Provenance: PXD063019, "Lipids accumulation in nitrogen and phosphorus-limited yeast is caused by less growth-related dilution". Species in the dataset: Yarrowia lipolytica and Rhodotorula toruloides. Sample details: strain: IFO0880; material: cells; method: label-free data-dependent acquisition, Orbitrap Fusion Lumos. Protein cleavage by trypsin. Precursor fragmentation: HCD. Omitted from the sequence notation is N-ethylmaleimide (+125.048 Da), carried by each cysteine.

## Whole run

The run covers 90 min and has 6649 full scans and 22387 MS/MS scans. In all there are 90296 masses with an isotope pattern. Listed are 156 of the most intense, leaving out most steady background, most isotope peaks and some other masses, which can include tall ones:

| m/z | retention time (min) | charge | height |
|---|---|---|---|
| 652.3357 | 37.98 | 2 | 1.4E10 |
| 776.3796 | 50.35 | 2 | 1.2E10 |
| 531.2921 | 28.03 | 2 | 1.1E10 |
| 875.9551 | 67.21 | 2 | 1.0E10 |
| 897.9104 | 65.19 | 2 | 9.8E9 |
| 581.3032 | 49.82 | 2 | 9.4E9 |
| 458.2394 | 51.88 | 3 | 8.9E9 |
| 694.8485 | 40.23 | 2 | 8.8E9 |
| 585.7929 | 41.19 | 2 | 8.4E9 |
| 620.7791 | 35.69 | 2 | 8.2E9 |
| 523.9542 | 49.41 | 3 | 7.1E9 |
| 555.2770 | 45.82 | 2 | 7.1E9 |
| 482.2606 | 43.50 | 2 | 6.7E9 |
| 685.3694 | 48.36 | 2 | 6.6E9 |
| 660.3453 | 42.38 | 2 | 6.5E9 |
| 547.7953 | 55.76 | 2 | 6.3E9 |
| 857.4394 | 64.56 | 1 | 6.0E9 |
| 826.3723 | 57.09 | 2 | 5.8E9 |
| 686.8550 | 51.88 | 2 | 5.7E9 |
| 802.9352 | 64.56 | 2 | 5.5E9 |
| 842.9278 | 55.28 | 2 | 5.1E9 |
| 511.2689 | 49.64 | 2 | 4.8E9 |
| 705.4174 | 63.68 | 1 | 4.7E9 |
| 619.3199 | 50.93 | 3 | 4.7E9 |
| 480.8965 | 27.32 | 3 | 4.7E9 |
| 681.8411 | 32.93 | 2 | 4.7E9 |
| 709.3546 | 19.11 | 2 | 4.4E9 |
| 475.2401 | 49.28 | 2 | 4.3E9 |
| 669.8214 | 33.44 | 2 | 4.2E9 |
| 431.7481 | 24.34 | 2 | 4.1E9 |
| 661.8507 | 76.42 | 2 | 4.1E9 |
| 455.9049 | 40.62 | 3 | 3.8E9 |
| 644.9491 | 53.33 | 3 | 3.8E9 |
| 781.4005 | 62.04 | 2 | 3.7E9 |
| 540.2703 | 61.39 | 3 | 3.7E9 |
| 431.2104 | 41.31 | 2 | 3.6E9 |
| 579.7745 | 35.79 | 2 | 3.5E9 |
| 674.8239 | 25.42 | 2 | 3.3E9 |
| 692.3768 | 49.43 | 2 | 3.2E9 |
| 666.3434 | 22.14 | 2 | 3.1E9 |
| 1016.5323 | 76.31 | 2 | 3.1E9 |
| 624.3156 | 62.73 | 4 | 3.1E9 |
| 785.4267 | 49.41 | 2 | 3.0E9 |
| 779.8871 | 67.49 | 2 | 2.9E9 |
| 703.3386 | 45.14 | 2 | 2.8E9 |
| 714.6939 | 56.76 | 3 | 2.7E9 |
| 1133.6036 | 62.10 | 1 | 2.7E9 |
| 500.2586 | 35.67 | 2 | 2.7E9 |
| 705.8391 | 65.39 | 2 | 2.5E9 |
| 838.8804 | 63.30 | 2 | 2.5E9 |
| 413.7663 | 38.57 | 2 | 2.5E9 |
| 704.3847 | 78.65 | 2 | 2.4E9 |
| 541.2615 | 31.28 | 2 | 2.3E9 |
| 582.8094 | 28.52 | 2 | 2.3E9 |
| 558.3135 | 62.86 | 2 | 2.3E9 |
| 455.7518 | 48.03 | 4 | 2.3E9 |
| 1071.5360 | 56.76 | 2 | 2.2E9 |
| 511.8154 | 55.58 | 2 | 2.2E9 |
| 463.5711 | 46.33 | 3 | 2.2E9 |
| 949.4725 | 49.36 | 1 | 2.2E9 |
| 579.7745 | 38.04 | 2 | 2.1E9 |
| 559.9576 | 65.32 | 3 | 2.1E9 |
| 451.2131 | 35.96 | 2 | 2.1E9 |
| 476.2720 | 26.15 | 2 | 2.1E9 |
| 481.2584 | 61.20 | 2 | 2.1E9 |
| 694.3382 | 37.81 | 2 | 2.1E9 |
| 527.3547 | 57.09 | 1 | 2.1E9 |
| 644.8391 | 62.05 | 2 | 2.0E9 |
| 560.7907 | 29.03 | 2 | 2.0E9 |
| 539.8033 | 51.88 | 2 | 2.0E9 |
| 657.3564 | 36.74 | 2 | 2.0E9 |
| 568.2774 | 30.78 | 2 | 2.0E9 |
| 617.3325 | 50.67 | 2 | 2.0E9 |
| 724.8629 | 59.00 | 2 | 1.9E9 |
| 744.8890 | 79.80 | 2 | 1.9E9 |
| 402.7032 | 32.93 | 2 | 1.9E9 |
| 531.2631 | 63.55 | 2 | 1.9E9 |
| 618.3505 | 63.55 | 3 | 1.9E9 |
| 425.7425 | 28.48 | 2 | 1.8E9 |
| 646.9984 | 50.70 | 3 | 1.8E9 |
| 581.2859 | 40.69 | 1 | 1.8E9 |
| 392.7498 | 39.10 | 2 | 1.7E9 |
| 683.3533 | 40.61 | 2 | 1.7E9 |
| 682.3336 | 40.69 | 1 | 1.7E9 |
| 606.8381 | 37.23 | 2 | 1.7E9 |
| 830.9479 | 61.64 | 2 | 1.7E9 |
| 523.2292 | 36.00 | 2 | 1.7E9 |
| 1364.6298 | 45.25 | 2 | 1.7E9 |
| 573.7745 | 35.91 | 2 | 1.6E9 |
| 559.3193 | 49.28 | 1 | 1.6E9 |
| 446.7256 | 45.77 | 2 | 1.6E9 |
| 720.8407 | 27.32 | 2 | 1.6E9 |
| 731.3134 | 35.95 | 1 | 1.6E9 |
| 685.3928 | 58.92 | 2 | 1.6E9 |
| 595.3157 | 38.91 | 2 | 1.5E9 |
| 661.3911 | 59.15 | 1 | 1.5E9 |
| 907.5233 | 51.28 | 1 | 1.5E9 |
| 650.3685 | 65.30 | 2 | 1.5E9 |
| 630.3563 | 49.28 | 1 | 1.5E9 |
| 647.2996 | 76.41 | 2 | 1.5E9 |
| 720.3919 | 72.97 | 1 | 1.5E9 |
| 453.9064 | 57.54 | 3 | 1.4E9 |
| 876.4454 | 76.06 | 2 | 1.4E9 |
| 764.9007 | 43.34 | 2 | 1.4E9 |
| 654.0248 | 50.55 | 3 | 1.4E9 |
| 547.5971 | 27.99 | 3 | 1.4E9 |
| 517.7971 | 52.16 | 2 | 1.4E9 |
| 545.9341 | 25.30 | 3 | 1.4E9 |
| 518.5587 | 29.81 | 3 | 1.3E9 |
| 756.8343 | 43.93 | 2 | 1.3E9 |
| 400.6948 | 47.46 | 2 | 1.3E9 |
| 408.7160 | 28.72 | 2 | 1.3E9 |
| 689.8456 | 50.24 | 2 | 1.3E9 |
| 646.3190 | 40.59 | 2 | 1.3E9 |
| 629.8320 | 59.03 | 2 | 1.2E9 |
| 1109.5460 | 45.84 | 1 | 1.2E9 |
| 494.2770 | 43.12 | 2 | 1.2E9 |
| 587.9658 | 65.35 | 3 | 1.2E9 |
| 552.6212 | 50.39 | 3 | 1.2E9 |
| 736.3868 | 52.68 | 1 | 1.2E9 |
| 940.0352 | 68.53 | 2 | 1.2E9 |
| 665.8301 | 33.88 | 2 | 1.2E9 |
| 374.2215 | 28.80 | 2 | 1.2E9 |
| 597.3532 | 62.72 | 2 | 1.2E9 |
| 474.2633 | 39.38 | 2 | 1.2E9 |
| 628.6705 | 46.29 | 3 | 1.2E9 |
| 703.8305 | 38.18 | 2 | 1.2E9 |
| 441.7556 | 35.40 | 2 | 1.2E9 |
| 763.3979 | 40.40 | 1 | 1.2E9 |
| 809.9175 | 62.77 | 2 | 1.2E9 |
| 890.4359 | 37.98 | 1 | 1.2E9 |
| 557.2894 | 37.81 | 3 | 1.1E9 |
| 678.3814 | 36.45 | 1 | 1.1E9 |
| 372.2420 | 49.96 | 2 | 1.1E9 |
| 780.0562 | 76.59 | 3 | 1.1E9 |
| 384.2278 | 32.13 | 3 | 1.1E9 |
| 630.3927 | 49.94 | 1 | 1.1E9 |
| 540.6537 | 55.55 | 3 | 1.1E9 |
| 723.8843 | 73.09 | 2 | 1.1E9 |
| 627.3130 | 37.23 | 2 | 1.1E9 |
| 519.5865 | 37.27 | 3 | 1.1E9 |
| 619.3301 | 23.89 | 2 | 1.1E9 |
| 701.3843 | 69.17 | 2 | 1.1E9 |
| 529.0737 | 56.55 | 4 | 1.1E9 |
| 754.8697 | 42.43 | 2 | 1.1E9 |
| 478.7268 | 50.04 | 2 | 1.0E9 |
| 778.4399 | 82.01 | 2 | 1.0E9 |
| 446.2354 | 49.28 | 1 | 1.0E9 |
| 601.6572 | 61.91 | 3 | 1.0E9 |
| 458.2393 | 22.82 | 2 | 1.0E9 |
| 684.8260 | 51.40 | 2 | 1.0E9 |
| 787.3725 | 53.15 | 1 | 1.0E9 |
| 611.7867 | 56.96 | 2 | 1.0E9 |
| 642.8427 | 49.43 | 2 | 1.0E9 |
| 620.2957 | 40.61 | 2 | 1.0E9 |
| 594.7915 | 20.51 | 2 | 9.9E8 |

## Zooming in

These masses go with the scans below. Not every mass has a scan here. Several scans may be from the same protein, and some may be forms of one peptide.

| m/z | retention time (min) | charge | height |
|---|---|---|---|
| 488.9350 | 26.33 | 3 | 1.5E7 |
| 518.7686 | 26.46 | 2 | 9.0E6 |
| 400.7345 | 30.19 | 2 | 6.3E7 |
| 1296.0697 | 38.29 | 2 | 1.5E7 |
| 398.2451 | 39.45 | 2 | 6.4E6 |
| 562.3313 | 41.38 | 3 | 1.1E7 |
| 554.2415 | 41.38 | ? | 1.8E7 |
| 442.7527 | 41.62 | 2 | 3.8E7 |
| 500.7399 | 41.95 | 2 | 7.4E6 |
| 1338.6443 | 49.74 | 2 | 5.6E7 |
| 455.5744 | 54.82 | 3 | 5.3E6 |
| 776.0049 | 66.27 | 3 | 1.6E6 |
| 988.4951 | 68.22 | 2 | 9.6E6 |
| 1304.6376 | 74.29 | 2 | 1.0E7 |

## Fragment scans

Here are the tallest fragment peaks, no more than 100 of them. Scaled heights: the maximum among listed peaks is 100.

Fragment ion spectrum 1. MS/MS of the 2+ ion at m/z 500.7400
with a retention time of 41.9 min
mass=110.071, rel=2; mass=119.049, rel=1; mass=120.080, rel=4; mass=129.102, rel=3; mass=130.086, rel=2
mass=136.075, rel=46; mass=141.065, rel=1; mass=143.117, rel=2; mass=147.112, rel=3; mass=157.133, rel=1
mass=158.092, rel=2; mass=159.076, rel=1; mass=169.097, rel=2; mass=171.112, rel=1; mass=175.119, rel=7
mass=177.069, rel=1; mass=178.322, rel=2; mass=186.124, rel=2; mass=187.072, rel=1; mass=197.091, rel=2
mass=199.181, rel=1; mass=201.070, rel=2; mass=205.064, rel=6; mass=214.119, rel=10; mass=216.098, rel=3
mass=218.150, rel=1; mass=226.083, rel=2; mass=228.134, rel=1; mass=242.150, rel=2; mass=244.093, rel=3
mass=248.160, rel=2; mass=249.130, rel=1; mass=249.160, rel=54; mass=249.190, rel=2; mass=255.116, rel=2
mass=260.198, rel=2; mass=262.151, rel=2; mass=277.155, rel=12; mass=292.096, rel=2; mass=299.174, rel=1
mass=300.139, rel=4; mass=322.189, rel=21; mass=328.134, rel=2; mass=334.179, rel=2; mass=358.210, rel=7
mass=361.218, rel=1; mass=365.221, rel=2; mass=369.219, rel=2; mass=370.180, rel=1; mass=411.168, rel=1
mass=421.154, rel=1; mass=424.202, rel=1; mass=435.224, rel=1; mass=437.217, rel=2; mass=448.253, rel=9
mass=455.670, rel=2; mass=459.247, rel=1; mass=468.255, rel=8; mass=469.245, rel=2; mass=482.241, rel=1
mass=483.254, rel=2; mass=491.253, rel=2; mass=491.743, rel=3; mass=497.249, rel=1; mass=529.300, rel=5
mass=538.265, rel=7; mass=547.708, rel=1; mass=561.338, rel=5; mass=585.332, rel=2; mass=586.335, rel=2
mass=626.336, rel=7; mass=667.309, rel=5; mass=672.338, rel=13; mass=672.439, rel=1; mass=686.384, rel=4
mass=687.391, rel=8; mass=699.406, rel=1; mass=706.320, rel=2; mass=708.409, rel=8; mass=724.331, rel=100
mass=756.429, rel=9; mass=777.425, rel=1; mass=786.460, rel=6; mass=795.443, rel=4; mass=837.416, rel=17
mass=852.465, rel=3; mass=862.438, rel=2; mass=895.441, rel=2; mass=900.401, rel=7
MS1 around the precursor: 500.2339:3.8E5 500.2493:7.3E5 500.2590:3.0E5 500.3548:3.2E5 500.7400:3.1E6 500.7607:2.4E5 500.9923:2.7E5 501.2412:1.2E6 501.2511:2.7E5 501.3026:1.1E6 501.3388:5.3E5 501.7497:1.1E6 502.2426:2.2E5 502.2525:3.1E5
Possible identities: {"YLGETDFR": "confident, 99%"}
What each peak is:
175.119	y1
322.189	y2
437.217	y3
538.265	y4
667.309	y5
724.331	y6
837.416	y7
277.155	b2
334.179	b3
158.092	y1-NH3
706.320	y6-H2O
249.160	a2
491.743	p-H2O 2+
143.117	int. LG-CO
159.076	int. GE-CO
171.112	int. LG
187.072	int. GE
120.080	imm. F
136.075	imm. Y

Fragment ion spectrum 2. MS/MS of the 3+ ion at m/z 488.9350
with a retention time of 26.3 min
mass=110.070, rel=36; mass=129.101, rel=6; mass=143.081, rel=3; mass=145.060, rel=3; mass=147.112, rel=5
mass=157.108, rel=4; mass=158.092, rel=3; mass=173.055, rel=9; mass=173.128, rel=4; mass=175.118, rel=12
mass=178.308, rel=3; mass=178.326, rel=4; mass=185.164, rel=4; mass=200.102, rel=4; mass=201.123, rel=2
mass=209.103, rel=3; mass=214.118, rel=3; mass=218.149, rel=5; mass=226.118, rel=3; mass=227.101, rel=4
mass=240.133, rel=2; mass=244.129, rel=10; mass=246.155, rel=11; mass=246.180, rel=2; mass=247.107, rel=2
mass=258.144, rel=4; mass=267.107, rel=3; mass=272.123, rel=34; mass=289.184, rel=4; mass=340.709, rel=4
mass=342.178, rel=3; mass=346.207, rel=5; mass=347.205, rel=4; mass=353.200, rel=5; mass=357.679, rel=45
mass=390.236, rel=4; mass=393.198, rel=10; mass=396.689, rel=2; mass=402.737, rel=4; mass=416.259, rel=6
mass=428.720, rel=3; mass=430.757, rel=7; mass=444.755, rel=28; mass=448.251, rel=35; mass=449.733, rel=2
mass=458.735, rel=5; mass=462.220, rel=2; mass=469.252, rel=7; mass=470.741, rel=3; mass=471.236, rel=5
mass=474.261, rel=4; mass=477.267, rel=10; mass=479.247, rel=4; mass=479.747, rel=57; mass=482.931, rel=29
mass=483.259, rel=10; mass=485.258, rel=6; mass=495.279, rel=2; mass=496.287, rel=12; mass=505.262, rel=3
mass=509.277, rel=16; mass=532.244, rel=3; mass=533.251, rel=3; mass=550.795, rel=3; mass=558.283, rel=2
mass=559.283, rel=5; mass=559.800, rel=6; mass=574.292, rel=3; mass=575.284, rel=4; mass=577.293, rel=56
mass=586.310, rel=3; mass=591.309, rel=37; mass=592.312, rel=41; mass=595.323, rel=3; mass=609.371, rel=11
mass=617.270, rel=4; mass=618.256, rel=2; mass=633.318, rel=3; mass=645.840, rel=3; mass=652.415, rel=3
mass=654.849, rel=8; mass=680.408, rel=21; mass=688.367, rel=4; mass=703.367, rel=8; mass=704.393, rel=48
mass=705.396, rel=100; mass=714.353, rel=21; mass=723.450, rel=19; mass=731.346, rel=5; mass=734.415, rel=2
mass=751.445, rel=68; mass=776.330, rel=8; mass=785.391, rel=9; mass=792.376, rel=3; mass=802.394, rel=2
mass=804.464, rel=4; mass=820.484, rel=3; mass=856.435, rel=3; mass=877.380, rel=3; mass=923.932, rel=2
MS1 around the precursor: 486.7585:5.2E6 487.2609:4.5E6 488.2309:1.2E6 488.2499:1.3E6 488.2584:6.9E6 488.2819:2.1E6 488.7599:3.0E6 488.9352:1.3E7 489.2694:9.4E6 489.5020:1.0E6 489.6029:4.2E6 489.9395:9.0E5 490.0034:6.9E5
Possible identities: {"RPLELAAHETATR": "confident, 99%"}
What each peak is:
175.118	y1
347.205	y3
448.251	y4
577.293	y5
714.353	y6
357.679	y6 2+
785.391	y7
393.198	y7 2+
428.720	y8 2+
485.258	y9 2+
654.849	y12 2+
496.287	b4
609.371	b5
680.408	b6
340.709	b6 2+
751.445	b7
444.755	b8 2+
509.277	b9 2+
559.800	b10 2+
595.323	b11 2+
645.840	b12 2+
157.108	y1-H2O
158.092	y1-NH3
559.283	y5-H2O
240.133	b4-NH3 2+
734.415	b7-NH3
550.795	b10-H2O 2+
586.310	b11-H2O 2+
652.415	a6
723.450	a7
482.931	p-H2O 3+
483.259	p-NH3 3+
143.081	int. AA
209.103	int. AH
267.107	int. HE
110.070	imm. H
Probably mixed in: DGVLNSTAAK (2+), giving y1 147.112, b2 173.055, y2 218.149, b3 272.123, y4 390.236, y5 477.267, y6 591.309, y7 704.393

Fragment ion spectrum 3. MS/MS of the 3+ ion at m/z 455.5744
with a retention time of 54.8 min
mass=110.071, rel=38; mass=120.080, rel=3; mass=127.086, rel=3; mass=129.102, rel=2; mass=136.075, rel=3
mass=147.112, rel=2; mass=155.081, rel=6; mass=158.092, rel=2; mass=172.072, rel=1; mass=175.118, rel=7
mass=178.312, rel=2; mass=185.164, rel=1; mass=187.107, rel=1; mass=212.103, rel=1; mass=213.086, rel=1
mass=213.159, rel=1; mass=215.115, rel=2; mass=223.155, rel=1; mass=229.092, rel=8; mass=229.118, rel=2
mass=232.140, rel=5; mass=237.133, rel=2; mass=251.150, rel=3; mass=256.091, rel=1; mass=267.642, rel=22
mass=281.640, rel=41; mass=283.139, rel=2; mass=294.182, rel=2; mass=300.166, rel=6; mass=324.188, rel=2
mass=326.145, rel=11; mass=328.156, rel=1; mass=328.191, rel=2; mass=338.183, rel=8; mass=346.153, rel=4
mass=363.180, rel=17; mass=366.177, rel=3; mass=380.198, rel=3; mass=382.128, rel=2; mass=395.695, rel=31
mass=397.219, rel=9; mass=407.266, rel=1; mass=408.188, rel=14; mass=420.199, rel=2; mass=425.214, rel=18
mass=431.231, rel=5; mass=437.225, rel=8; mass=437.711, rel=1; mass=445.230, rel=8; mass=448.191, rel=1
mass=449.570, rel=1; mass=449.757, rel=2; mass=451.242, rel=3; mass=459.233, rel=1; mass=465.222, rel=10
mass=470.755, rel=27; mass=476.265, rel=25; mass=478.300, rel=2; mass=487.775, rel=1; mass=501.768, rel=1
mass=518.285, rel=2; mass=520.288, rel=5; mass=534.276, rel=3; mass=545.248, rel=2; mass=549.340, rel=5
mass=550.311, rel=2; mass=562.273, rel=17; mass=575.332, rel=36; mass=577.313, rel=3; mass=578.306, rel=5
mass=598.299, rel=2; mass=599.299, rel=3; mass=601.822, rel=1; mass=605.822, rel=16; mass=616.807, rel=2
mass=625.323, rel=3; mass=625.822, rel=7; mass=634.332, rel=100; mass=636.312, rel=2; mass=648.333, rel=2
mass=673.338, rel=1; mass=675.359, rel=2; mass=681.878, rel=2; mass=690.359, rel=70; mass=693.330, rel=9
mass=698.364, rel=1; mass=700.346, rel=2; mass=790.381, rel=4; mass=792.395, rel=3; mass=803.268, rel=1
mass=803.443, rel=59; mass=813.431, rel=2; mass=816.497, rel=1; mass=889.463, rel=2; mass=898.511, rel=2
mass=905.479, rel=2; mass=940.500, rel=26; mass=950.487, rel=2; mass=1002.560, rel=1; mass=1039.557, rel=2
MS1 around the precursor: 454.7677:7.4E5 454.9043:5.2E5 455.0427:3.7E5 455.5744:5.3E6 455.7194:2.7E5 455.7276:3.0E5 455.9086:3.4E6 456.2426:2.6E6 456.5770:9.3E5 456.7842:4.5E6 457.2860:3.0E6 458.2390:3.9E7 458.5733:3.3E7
Possible identities: {"PGGNVHLDVLMGR": "confident, 99%"}
What each peak is:
175.118	y1
232.140	y2
363.180	y3
476.265	y4
575.332	y5
690.359	y6
803.443	y7
940.500	y8
470.755	y8 2+
520.288	y9 2+
577.313	y10 2+
605.822	y11 2+
634.332	y12 2+
155.081	b2
212.103	b3
326.145	b4
425.214	b5
562.273	b6
281.640	b6 2+
675.359	b7
338.183	b7 2+
790.381	b8
395.695	b8 2+
445.230	b9 2+
501.768	b10 2+
158.092	y1-NH3
215.115	y2-NH3
346.153	y3-NH3
459.233	y4-NH3
673.338	y6-NH3
625.323	y12-H2O 2+
625.822	y12-NH3 2+
408.188	b5-NH3
545.248	b6-NH3
127.086	a2
397.219	a5
534.276	a6
449.570	p-H2O 3+
172.072	int. GN
185.164	int. VL-CO
213.159	int. VL
223.155	int. HL-CO
229.092	int. GGN
229.118	int. LD
237.133	int. VH
251.150	int. HL
366.177	int. HLD
110.071	imm. H

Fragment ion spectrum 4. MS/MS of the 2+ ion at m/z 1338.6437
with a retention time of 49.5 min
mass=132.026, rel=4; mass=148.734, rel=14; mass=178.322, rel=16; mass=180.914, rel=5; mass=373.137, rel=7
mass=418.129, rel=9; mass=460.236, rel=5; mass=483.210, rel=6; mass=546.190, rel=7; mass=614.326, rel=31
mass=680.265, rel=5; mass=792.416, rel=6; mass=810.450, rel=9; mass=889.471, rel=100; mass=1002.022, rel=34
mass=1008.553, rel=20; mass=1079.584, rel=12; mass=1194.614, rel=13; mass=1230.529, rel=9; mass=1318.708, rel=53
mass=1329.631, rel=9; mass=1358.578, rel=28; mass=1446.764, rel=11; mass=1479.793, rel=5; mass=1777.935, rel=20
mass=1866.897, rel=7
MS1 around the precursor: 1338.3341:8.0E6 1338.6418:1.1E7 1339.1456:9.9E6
Possible identities: {"(ac)-MDEQQPQPPHQPAAAPTPVPGPSTR": "confident, 99%"}
What each peak is:
614.326	y6
810.450	y8
1008.553	y10
1079.584	y11
1318.708	y14
1446.764	y15
792.416	y16 2+
1777.935	y18
889.471	y18 2+
1002.022	y20 2+
1194.614	y23 2+
418.129	b3
546.190	b4
1230.529	b10
1358.578	b11
1329.631	p-H2O 2+
373.137	int. DEQ

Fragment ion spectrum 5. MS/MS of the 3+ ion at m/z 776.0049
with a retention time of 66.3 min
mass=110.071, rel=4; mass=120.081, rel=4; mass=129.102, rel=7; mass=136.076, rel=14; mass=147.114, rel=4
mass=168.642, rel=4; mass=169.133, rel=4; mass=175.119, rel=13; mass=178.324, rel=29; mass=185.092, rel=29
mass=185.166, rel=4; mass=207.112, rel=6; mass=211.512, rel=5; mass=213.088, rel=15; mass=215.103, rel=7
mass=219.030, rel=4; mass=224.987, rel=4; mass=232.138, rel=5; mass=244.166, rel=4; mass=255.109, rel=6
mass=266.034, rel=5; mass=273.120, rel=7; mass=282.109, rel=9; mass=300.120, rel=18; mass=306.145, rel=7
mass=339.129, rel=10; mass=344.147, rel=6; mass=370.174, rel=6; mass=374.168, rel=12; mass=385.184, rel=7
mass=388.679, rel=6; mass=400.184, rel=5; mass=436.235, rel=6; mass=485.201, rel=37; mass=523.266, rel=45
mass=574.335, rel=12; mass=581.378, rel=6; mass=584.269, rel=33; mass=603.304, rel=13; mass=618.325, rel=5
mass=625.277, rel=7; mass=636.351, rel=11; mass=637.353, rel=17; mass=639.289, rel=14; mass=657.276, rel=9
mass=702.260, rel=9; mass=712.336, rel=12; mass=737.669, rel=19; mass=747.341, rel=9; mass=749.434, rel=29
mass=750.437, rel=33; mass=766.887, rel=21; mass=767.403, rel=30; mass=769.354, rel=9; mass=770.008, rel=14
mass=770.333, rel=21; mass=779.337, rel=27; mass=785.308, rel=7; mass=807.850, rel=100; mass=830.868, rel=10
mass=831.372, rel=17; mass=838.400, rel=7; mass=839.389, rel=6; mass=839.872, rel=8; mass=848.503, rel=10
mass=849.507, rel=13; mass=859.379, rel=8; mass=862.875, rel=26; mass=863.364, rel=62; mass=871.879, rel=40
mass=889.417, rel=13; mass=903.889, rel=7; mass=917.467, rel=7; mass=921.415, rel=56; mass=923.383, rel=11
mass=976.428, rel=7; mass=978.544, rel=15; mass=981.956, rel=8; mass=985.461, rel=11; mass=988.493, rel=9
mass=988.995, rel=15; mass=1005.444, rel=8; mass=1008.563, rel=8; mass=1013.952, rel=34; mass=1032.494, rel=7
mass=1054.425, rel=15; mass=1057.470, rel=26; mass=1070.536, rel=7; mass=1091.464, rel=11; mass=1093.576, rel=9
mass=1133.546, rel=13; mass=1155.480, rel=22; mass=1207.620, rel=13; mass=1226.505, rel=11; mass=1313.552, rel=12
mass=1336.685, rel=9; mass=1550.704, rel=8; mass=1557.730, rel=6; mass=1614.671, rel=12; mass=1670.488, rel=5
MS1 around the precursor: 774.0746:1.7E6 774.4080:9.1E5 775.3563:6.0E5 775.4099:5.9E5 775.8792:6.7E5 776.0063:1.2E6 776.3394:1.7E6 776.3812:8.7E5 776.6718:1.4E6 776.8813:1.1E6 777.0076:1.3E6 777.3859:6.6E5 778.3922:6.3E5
Possible identities: {"DPSGQVQGPFSATMM(ox)HDWYR": "probable, 95%"}
What each peak is:
175.119	y1
639.289	y4
388.679	y5 2+
923.383	y6
1054.425	y7
1155.480	y8
1226.505	y9
1313.552	y10
657.276	y10 2+
779.337	y12 2+
1614.671	y13
807.850	y13 2+
871.879	y14 2+
921.415	y15 2+
1013.952	y17 2+
1057.470	y18 2+
737.669	y19 3+
213.088	b2
300.120	b3
485.201	b5
584.269	b6
712.336	b7
769.354	b8
625.277	y10-CH4SO 2+
747.341	y12-CH4SO 2+
839.872	y14-CH4SO 2+
862.875	y14-H2O 2+
863.364	y14-NH3 2+
889.417	y15-CH4SO 2+
976.428	y16-H2O 2+
981.956	y17-CH4SO 2+
1005.444	y17-NH3 2+
282.109	b3-H2O
339.129	b4-H2O
185.092	a2
770.008	p-H2O 3+
770.333	p-NH3 3+
255.109	int. SGQ-H2O
273.120	int. SGQ
306.145	int. FSA
370.174	int. PSGQ
110.071	imm. H
120.081	imm. F
136.076	imm. Y

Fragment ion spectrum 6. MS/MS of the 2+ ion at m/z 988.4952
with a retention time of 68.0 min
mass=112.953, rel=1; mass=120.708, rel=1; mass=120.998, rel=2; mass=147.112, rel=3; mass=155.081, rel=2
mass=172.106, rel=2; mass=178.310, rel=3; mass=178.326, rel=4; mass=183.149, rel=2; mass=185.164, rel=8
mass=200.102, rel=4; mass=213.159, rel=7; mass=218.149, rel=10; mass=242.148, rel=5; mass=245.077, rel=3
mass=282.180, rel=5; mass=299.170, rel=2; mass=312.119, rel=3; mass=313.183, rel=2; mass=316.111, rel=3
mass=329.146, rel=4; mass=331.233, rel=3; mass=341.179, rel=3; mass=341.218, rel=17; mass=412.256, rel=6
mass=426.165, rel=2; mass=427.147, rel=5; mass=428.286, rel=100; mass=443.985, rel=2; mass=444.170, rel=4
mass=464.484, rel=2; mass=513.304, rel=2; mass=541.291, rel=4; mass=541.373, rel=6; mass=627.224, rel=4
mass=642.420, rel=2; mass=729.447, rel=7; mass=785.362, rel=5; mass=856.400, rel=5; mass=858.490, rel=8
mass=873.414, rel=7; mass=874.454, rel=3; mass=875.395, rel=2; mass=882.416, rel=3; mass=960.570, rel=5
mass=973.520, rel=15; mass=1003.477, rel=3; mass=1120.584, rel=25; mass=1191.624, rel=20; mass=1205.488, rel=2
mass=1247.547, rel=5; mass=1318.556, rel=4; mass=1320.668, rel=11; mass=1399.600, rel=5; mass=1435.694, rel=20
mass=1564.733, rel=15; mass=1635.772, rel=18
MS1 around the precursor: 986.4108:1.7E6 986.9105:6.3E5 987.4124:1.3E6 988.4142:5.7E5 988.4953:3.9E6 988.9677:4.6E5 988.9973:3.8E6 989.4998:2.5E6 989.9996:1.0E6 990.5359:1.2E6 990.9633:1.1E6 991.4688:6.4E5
Possible identities: {"VLQAEDEAFDESTIPLAK": "confident, 99%"}
What each peak is:
147.112	y1
218.149	y2
331.233	y3
428.286	y4
541.373	y5
642.420	y6
729.447	y7
858.490	y8
973.520	y9
1120.584	y10
1191.624	y11
1320.668	y12
1435.694	y13
1564.733	y14
1635.772	y15
882.416	y16 2+
213.159	b2
341.218	b3
412.256	b4
541.291	b5
785.362	b7
856.400	b8
1003.477	b9
1247.547	b11
873.414	y16-H2O 2+
185.164	a2
513.304	a5
172.106	int. QA-CO
200.102	int. QA
242.148	int. LQ
245.077	int. ED
282.180	int. PLA
313.183	int. LQA
316.111	int. AED
329.146	int. QAE
444.170	int. QAED

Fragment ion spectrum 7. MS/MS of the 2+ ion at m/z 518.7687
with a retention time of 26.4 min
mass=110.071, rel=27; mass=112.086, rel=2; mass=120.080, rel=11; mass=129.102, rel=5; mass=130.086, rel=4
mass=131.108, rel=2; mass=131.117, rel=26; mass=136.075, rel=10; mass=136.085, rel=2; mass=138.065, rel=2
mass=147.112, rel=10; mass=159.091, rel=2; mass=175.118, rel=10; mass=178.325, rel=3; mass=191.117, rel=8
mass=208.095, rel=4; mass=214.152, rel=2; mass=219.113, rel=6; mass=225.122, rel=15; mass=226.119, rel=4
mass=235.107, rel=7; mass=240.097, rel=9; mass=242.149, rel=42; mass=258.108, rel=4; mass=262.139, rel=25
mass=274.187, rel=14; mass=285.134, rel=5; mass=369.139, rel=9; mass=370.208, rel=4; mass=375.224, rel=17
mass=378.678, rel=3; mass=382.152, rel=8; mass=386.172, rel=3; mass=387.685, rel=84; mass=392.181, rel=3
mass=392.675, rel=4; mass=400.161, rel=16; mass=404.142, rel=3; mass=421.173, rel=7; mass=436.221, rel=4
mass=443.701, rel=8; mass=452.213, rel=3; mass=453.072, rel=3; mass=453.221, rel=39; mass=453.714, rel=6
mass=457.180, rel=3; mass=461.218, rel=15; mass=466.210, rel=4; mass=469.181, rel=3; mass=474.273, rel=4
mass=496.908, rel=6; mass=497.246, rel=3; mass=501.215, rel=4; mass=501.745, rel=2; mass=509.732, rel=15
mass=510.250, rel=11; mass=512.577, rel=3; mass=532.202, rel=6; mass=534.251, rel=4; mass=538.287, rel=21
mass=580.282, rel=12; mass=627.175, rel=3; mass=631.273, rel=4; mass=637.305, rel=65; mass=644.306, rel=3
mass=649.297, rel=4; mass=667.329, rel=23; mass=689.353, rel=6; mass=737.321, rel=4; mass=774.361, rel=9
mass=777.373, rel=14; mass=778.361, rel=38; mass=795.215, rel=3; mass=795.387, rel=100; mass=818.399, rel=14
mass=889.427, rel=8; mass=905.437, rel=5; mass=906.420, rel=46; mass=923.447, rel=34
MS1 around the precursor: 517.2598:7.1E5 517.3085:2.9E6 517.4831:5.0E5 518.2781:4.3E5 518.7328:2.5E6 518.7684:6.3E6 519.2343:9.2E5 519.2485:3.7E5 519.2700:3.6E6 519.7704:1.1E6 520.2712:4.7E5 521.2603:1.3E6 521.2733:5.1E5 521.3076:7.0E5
Possible identities: {"IQQEYIDK": "confident, 99%"}
What each peak is:
147.112	y1
262.139	y2
375.224	y3
538.287	y4
667.329	y5
795.387	y6
923.447	y7
242.149	b2
370.208	b3
129.102	y1-H2O
130.086	y1-NH3
777.373	y6-H2O
778.361	y6-NH3
905.437	y7-H2O
906.420	y7-NH3
453.221	y7-H2O 2+
453.714	y7-NH3 2+
225.122	b2-NH3
644.306	b5-H2O
214.152	a2
510.250	p-NH3 2+
240.097	int. QE-H2O
258.108	int. QE
392.181	int. YID
421.173	int. QEY
534.251	int. QEYI
136.075	imm. Y
Probably mixed in: DFHGGSFGGR (2+), giving y1 175.118, b3 400.161, b4 457.180, y6 580.282, y7 637.305, y8 774.361

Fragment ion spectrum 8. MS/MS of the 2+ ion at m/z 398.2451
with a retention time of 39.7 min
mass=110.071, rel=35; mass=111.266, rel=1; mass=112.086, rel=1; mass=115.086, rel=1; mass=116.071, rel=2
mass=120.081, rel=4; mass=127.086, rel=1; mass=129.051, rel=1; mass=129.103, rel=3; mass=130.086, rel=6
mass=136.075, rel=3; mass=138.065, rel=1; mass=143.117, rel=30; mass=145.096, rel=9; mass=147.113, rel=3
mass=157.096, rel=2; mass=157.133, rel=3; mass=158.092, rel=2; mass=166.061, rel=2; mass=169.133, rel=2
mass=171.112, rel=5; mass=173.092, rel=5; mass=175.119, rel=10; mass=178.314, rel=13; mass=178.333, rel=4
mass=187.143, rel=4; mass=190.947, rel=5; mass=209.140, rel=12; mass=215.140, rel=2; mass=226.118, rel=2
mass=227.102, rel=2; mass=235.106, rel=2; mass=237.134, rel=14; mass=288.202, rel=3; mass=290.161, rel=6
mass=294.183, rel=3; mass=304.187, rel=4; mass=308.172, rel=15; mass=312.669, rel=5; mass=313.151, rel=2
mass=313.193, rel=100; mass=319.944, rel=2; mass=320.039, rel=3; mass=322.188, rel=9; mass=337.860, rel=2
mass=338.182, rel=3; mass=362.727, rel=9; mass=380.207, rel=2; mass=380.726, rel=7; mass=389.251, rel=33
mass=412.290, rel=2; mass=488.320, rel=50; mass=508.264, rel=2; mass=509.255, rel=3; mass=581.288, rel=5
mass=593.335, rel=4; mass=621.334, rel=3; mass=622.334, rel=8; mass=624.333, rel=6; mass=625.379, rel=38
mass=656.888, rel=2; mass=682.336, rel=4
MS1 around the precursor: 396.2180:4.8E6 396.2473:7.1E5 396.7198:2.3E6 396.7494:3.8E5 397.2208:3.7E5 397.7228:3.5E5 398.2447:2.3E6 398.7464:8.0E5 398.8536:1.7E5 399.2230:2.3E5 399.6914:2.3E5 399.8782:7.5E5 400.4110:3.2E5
Possible identities: no reliable match

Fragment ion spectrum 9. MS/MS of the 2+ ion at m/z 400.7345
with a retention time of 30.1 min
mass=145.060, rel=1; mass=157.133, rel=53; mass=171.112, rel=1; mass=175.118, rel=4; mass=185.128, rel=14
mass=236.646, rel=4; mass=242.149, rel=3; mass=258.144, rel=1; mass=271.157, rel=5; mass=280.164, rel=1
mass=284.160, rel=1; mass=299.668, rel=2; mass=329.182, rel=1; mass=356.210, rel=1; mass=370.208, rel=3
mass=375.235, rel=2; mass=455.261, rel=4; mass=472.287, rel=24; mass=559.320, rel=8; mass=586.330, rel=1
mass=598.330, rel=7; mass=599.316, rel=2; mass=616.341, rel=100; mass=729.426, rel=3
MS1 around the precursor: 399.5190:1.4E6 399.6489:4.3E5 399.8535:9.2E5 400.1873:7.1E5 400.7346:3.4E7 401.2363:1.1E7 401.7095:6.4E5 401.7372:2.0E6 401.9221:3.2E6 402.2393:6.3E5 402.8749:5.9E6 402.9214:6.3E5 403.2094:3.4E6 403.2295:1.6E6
Possible identities: {"ALGSPSIR": "possible, 50%", "ALGSPSLR": "possible, 50%"}
What each peak is, assuming the first:
175.118	y1
375.235	y3
472.287	y4
236.646	y4 2+
559.320	y5
280.164	y5 2+
616.341	y6
729.426	y7
185.128	b2
242.149	b3
329.182	b4
455.261	y4-NH3
271.157	y5-H2O 2+
598.330	y6-H2O
599.316	y6-NH3
299.668	y6-H2O 2+
356.210	y7-H2O 2+
157.133	a2
145.060	int. GS
171.112	int. LG
258.144	int. LGS

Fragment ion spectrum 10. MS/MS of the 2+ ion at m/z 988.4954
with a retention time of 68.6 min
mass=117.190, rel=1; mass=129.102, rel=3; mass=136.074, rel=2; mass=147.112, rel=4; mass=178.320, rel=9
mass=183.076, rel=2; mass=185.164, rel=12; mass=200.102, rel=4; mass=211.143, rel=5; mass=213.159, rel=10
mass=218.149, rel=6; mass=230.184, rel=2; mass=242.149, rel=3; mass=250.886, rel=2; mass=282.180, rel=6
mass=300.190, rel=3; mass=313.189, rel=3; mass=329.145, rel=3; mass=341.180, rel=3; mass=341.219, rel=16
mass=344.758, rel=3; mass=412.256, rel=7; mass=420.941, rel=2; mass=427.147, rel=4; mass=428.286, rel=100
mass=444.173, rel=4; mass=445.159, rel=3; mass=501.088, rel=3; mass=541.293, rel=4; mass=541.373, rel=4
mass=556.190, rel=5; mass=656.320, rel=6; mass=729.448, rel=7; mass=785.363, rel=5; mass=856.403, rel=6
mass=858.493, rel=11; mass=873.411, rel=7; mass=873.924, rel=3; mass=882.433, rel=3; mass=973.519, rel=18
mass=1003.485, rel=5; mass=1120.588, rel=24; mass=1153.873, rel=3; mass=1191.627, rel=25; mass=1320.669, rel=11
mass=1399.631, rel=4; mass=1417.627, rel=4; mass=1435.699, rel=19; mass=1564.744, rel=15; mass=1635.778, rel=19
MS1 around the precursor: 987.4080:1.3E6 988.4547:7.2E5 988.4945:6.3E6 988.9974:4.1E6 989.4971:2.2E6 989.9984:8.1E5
The same precursor as scan 6. Recurring here: scan 6's y9, y10, y11, y12, y13, y14, y15 and y16 2+.
Possible identities: {"VLQAEDEAFDESTIPLAK": "confident, 99%"}
What each peak is:
147.112	y1
218.149	y2
428.286	y4
541.373	y5
729.448	y7
858.493	y8
973.519	y9
1120.588	y10
1191.627	y11
1320.669	y12
1435.699	y13
1564.744	y14
1635.778	y15
882.433	y16 2+
213.159	b2
341.219	b3
412.256	b4
541.293	b5
656.320	b6
785.363	b7
856.403	b8
1003.485	b9
129.102	y1-H2O
873.411	y16-H2O 2+
1417.627	b13-H2O
185.164	a2
200.102	int. QA
211.143	int. IP
242.149	int. LQ
282.180	int. PLA
313.189	int. LQA
329.145	int. QAE
444.173	int. QAED
445.159	int. AEDE

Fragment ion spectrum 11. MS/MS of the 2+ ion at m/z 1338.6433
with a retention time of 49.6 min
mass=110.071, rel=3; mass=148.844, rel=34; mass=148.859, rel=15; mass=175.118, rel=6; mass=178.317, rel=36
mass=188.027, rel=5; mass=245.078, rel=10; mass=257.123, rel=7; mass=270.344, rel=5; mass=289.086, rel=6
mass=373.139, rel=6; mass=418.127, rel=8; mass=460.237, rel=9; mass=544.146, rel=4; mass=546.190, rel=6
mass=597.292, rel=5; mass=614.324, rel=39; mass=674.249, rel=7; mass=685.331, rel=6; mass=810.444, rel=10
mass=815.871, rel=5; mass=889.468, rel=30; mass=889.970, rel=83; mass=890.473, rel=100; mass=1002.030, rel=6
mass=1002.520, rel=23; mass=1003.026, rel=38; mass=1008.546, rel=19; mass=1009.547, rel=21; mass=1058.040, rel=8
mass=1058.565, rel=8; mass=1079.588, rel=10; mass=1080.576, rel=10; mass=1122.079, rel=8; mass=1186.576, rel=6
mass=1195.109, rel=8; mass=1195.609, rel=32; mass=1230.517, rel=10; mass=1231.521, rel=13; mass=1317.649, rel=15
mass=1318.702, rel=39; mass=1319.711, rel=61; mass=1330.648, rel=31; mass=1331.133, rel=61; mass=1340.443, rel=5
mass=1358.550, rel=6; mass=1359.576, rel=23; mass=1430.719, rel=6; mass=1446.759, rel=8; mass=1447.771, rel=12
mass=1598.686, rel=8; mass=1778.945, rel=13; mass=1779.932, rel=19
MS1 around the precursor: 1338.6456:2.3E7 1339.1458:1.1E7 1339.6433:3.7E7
Same precursor as scan 4 and at about the same time. Recurring here: that scan's y6, y8, y10, y11, y14, y15, y18 2+ and y20 2+.
Possible identities: {"(ac)-MDEQQPQPPHQPAAAPTPVPGPSTR": "confident, 99%"}
What each peak is:
175.118	y1
614.324	y6
810.444	y8
1008.546	y10
1079.588	y11
1318.702	y14
1446.759	y15
889.468	y18 2+
1002.030	y20 2+
289.086	b2
418.127	b3
546.190	b4
674.249	b5
1230.517	b10
597.292	y6-NH3
110.071	imm. H
1009.547	y10 isotope
1231.521	b10 isotope
1319.711	y14 isotope
1447.771	y15 isotope

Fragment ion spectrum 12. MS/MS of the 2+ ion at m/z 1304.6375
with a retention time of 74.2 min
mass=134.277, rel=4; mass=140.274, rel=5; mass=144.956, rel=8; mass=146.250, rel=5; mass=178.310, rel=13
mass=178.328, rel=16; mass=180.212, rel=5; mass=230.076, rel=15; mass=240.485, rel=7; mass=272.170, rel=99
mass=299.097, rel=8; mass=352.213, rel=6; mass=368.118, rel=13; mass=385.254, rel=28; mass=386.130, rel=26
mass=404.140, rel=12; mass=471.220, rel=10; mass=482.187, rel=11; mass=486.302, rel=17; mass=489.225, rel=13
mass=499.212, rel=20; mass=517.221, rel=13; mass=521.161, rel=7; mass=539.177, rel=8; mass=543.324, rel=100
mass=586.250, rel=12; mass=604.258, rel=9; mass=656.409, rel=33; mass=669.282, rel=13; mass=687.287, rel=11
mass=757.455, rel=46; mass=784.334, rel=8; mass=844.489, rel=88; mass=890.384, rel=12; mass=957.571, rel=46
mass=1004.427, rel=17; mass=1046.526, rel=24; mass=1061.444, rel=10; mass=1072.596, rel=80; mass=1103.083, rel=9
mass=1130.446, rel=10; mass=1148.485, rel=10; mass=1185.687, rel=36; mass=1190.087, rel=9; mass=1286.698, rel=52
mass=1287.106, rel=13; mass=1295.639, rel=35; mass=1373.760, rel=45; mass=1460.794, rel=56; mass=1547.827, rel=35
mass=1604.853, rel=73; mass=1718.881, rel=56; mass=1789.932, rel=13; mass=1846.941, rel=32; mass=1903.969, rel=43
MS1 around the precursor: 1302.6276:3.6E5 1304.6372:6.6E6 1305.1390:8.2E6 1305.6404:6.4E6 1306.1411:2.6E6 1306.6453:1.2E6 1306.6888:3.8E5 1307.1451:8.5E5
Possible identities: {"NDSSLSTGGANGSSSTLDLSTLGTLPR": "confident, 99%"}
What each peak is:
272.170	y2
385.254	y3
486.302	y4
543.324	y5
656.409	y6
757.455	y7
844.489	y8
957.571	y9
1072.596	y10
1185.687	y11
1373.760	y13
1460.794	y14
1547.827	y15
1604.853	y16
1718.881	y17
1789.932	y18
1846.941	y19
1903.969	y20
1046.526	y22 2+
1103.083	y23 2+
1190.087	y25 2+
230.076	b2
404.140	b4
517.221	b5
604.258	b6
890.384	b10
1004.427	b11
1061.444	b12
1148.485	b13
299.097	b3-H2O
386.130	b4-H2O
499.212	b5-H2O
586.250	b6-H2O
687.287	b7-H2O
1295.639	p-H2O 2+

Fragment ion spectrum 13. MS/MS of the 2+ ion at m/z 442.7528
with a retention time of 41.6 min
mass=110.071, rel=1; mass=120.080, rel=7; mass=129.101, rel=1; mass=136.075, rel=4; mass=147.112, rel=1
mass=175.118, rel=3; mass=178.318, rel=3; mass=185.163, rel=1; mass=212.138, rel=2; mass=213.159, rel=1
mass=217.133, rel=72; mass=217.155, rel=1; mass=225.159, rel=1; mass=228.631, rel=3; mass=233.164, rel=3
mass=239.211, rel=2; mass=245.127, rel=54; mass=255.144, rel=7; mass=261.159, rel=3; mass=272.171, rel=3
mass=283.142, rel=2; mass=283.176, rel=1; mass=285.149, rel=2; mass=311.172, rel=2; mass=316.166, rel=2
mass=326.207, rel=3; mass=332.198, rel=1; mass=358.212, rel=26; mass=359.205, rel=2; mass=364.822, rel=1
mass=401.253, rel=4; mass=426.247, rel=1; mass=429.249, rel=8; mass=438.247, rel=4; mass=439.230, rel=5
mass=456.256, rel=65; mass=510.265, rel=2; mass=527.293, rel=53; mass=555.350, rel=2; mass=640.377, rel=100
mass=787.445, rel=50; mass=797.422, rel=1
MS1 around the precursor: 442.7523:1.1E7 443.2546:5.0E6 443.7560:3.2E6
Possible identities: {"PFLAPSPR": "confident, 99%"}
What each peak is:
175.118	y1
272.171	y2
359.205	y3
456.256	y4
228.631	y4 2+
527.293	y5
640.377	y6
787.445	y7
245.127	b2
358.212	b3
429.249	b4
255.144	y2-NH3
438.247	y4-H2O
439.230	y4-NH3
510.265	y5-NH3
217.133	a2
401.253	a4
233.164	int. FL-CO
261.159	int. FL
332.198	int. FLA
120.080	imm. F

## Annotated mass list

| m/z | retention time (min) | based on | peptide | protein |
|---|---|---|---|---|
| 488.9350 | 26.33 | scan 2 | RPLELAAHETATR | BY PROTMAP: gi|472585966|gb|EMS23508.1| GYF domain containing protein [Rhodosporidium toruloides NP11] gi|647395636|emb|CDR37217.1| RHTO0S02e12134g1_1 [Rhodosporidium toruloides] (A0A0K3CDT5) |
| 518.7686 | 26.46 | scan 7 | IQQEYIDK | Mitochondrial import inner membrane translocase subunit TIM54 (A0A0K3CEP4) |
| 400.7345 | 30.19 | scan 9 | ALGSPSIR (I or L uncertain) | BY PROTMAP: gi|472585966|gb|EMS23508.1| GYF domain containing protein [Rhodosporidium toruloides NP11] gi|647395636|emb|CDR37217.1| RHTO0S02e12134g1_1 [Rhodosporidium toruloides] (A0A0K3CDT5) |
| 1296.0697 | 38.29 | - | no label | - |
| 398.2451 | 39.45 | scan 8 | no label | - |
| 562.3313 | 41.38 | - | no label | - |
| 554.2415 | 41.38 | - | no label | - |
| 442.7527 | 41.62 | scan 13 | PFLAPSPR | BY PROTMAP: gi|472585966|gb|EMS23508.1| GYF domain containing protein [Rhodosporidium toruloides NP11] gi|647395636|emb|CDR37217.1| RHTO0S02e12134g1_1 [Rhodosporidium toruloides] (A0A0K3CDT5) |
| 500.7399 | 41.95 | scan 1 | YLGETDFR | chitin synthase (A0A0K3C723) |
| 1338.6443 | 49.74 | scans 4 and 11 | (ac)-MDEQQPQPPHQPAAAPTPVPGPSTR | Mitochondrial import inner membrane translocase subunit TIM54 (A0A0K3CEP4) |
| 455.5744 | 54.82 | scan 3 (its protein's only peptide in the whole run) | PGGNVHLDVLMGR | FGENESH: predicted gene_10.329 protein (A0A061AEE2) (rests on one peptide) |
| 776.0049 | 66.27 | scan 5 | DPSGQVQGPFSATMM(ox)HDWYR | BY PROTMAP: gi|472585966|gb|EMS23508.1| GYF domain containing protein [Rhodosporidium toruloides NP11] gi|647395636|emb|CDR37217.1| RHTO0S02e12134g1_1 [Rhodosporidium toruloides] (A0A0K3CDT5) |
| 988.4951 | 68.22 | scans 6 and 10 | VLQAEDEAFDESTIPLAK | chitin synthase (A0A0K3C723) |
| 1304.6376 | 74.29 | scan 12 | NDSSLSTGGANGSSSTLDLSTLGTLPR | BY PROTMAP: gi|472585966|gb|EMS23508.1| GYF domain containing protein [Rhodosporidium toruloides NP11] gi|647395636|emb|CDR37217.1| RHTO0S02e12134g1_1 [Rhodosporidium toruloides] (A0A0K3CDT5) |

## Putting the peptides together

- Scans 1, 6 and 10: 2 peptides of chitin synthase (FGENESH: predicted gene_1.126, A0A0K3C723). These scans cover residues 1321-1328 and 1833-1850 of its 2063 residues.
- Scans 2, 5, 9, 12 and 13: 5 peptides of BY PROTMAP: gi|472585966|gb|EMS23508.1| GYF domain containing protein [Rhodosporidium toruloides NP11] gi|647395636|emb|CDR37217.1| RHTO0S02e12134g1_1 [Rhodosporidium toruloides] (FGENESH: predicted gene_5.163, A0A0K3CDT5). These scans cover residues 140-152, 195-221, 226-233, 430-449 and 483-490 of its 1217 residues.
- Scans 4, 7 and 11: 2 peptides of Mitochondrial import inner membrane translocase subunit TIM54 (FGENESH: predicted gene_7.435, A0A0K3CEP4). These scans cover residues 1-25 and 83-90 of its 596 residues.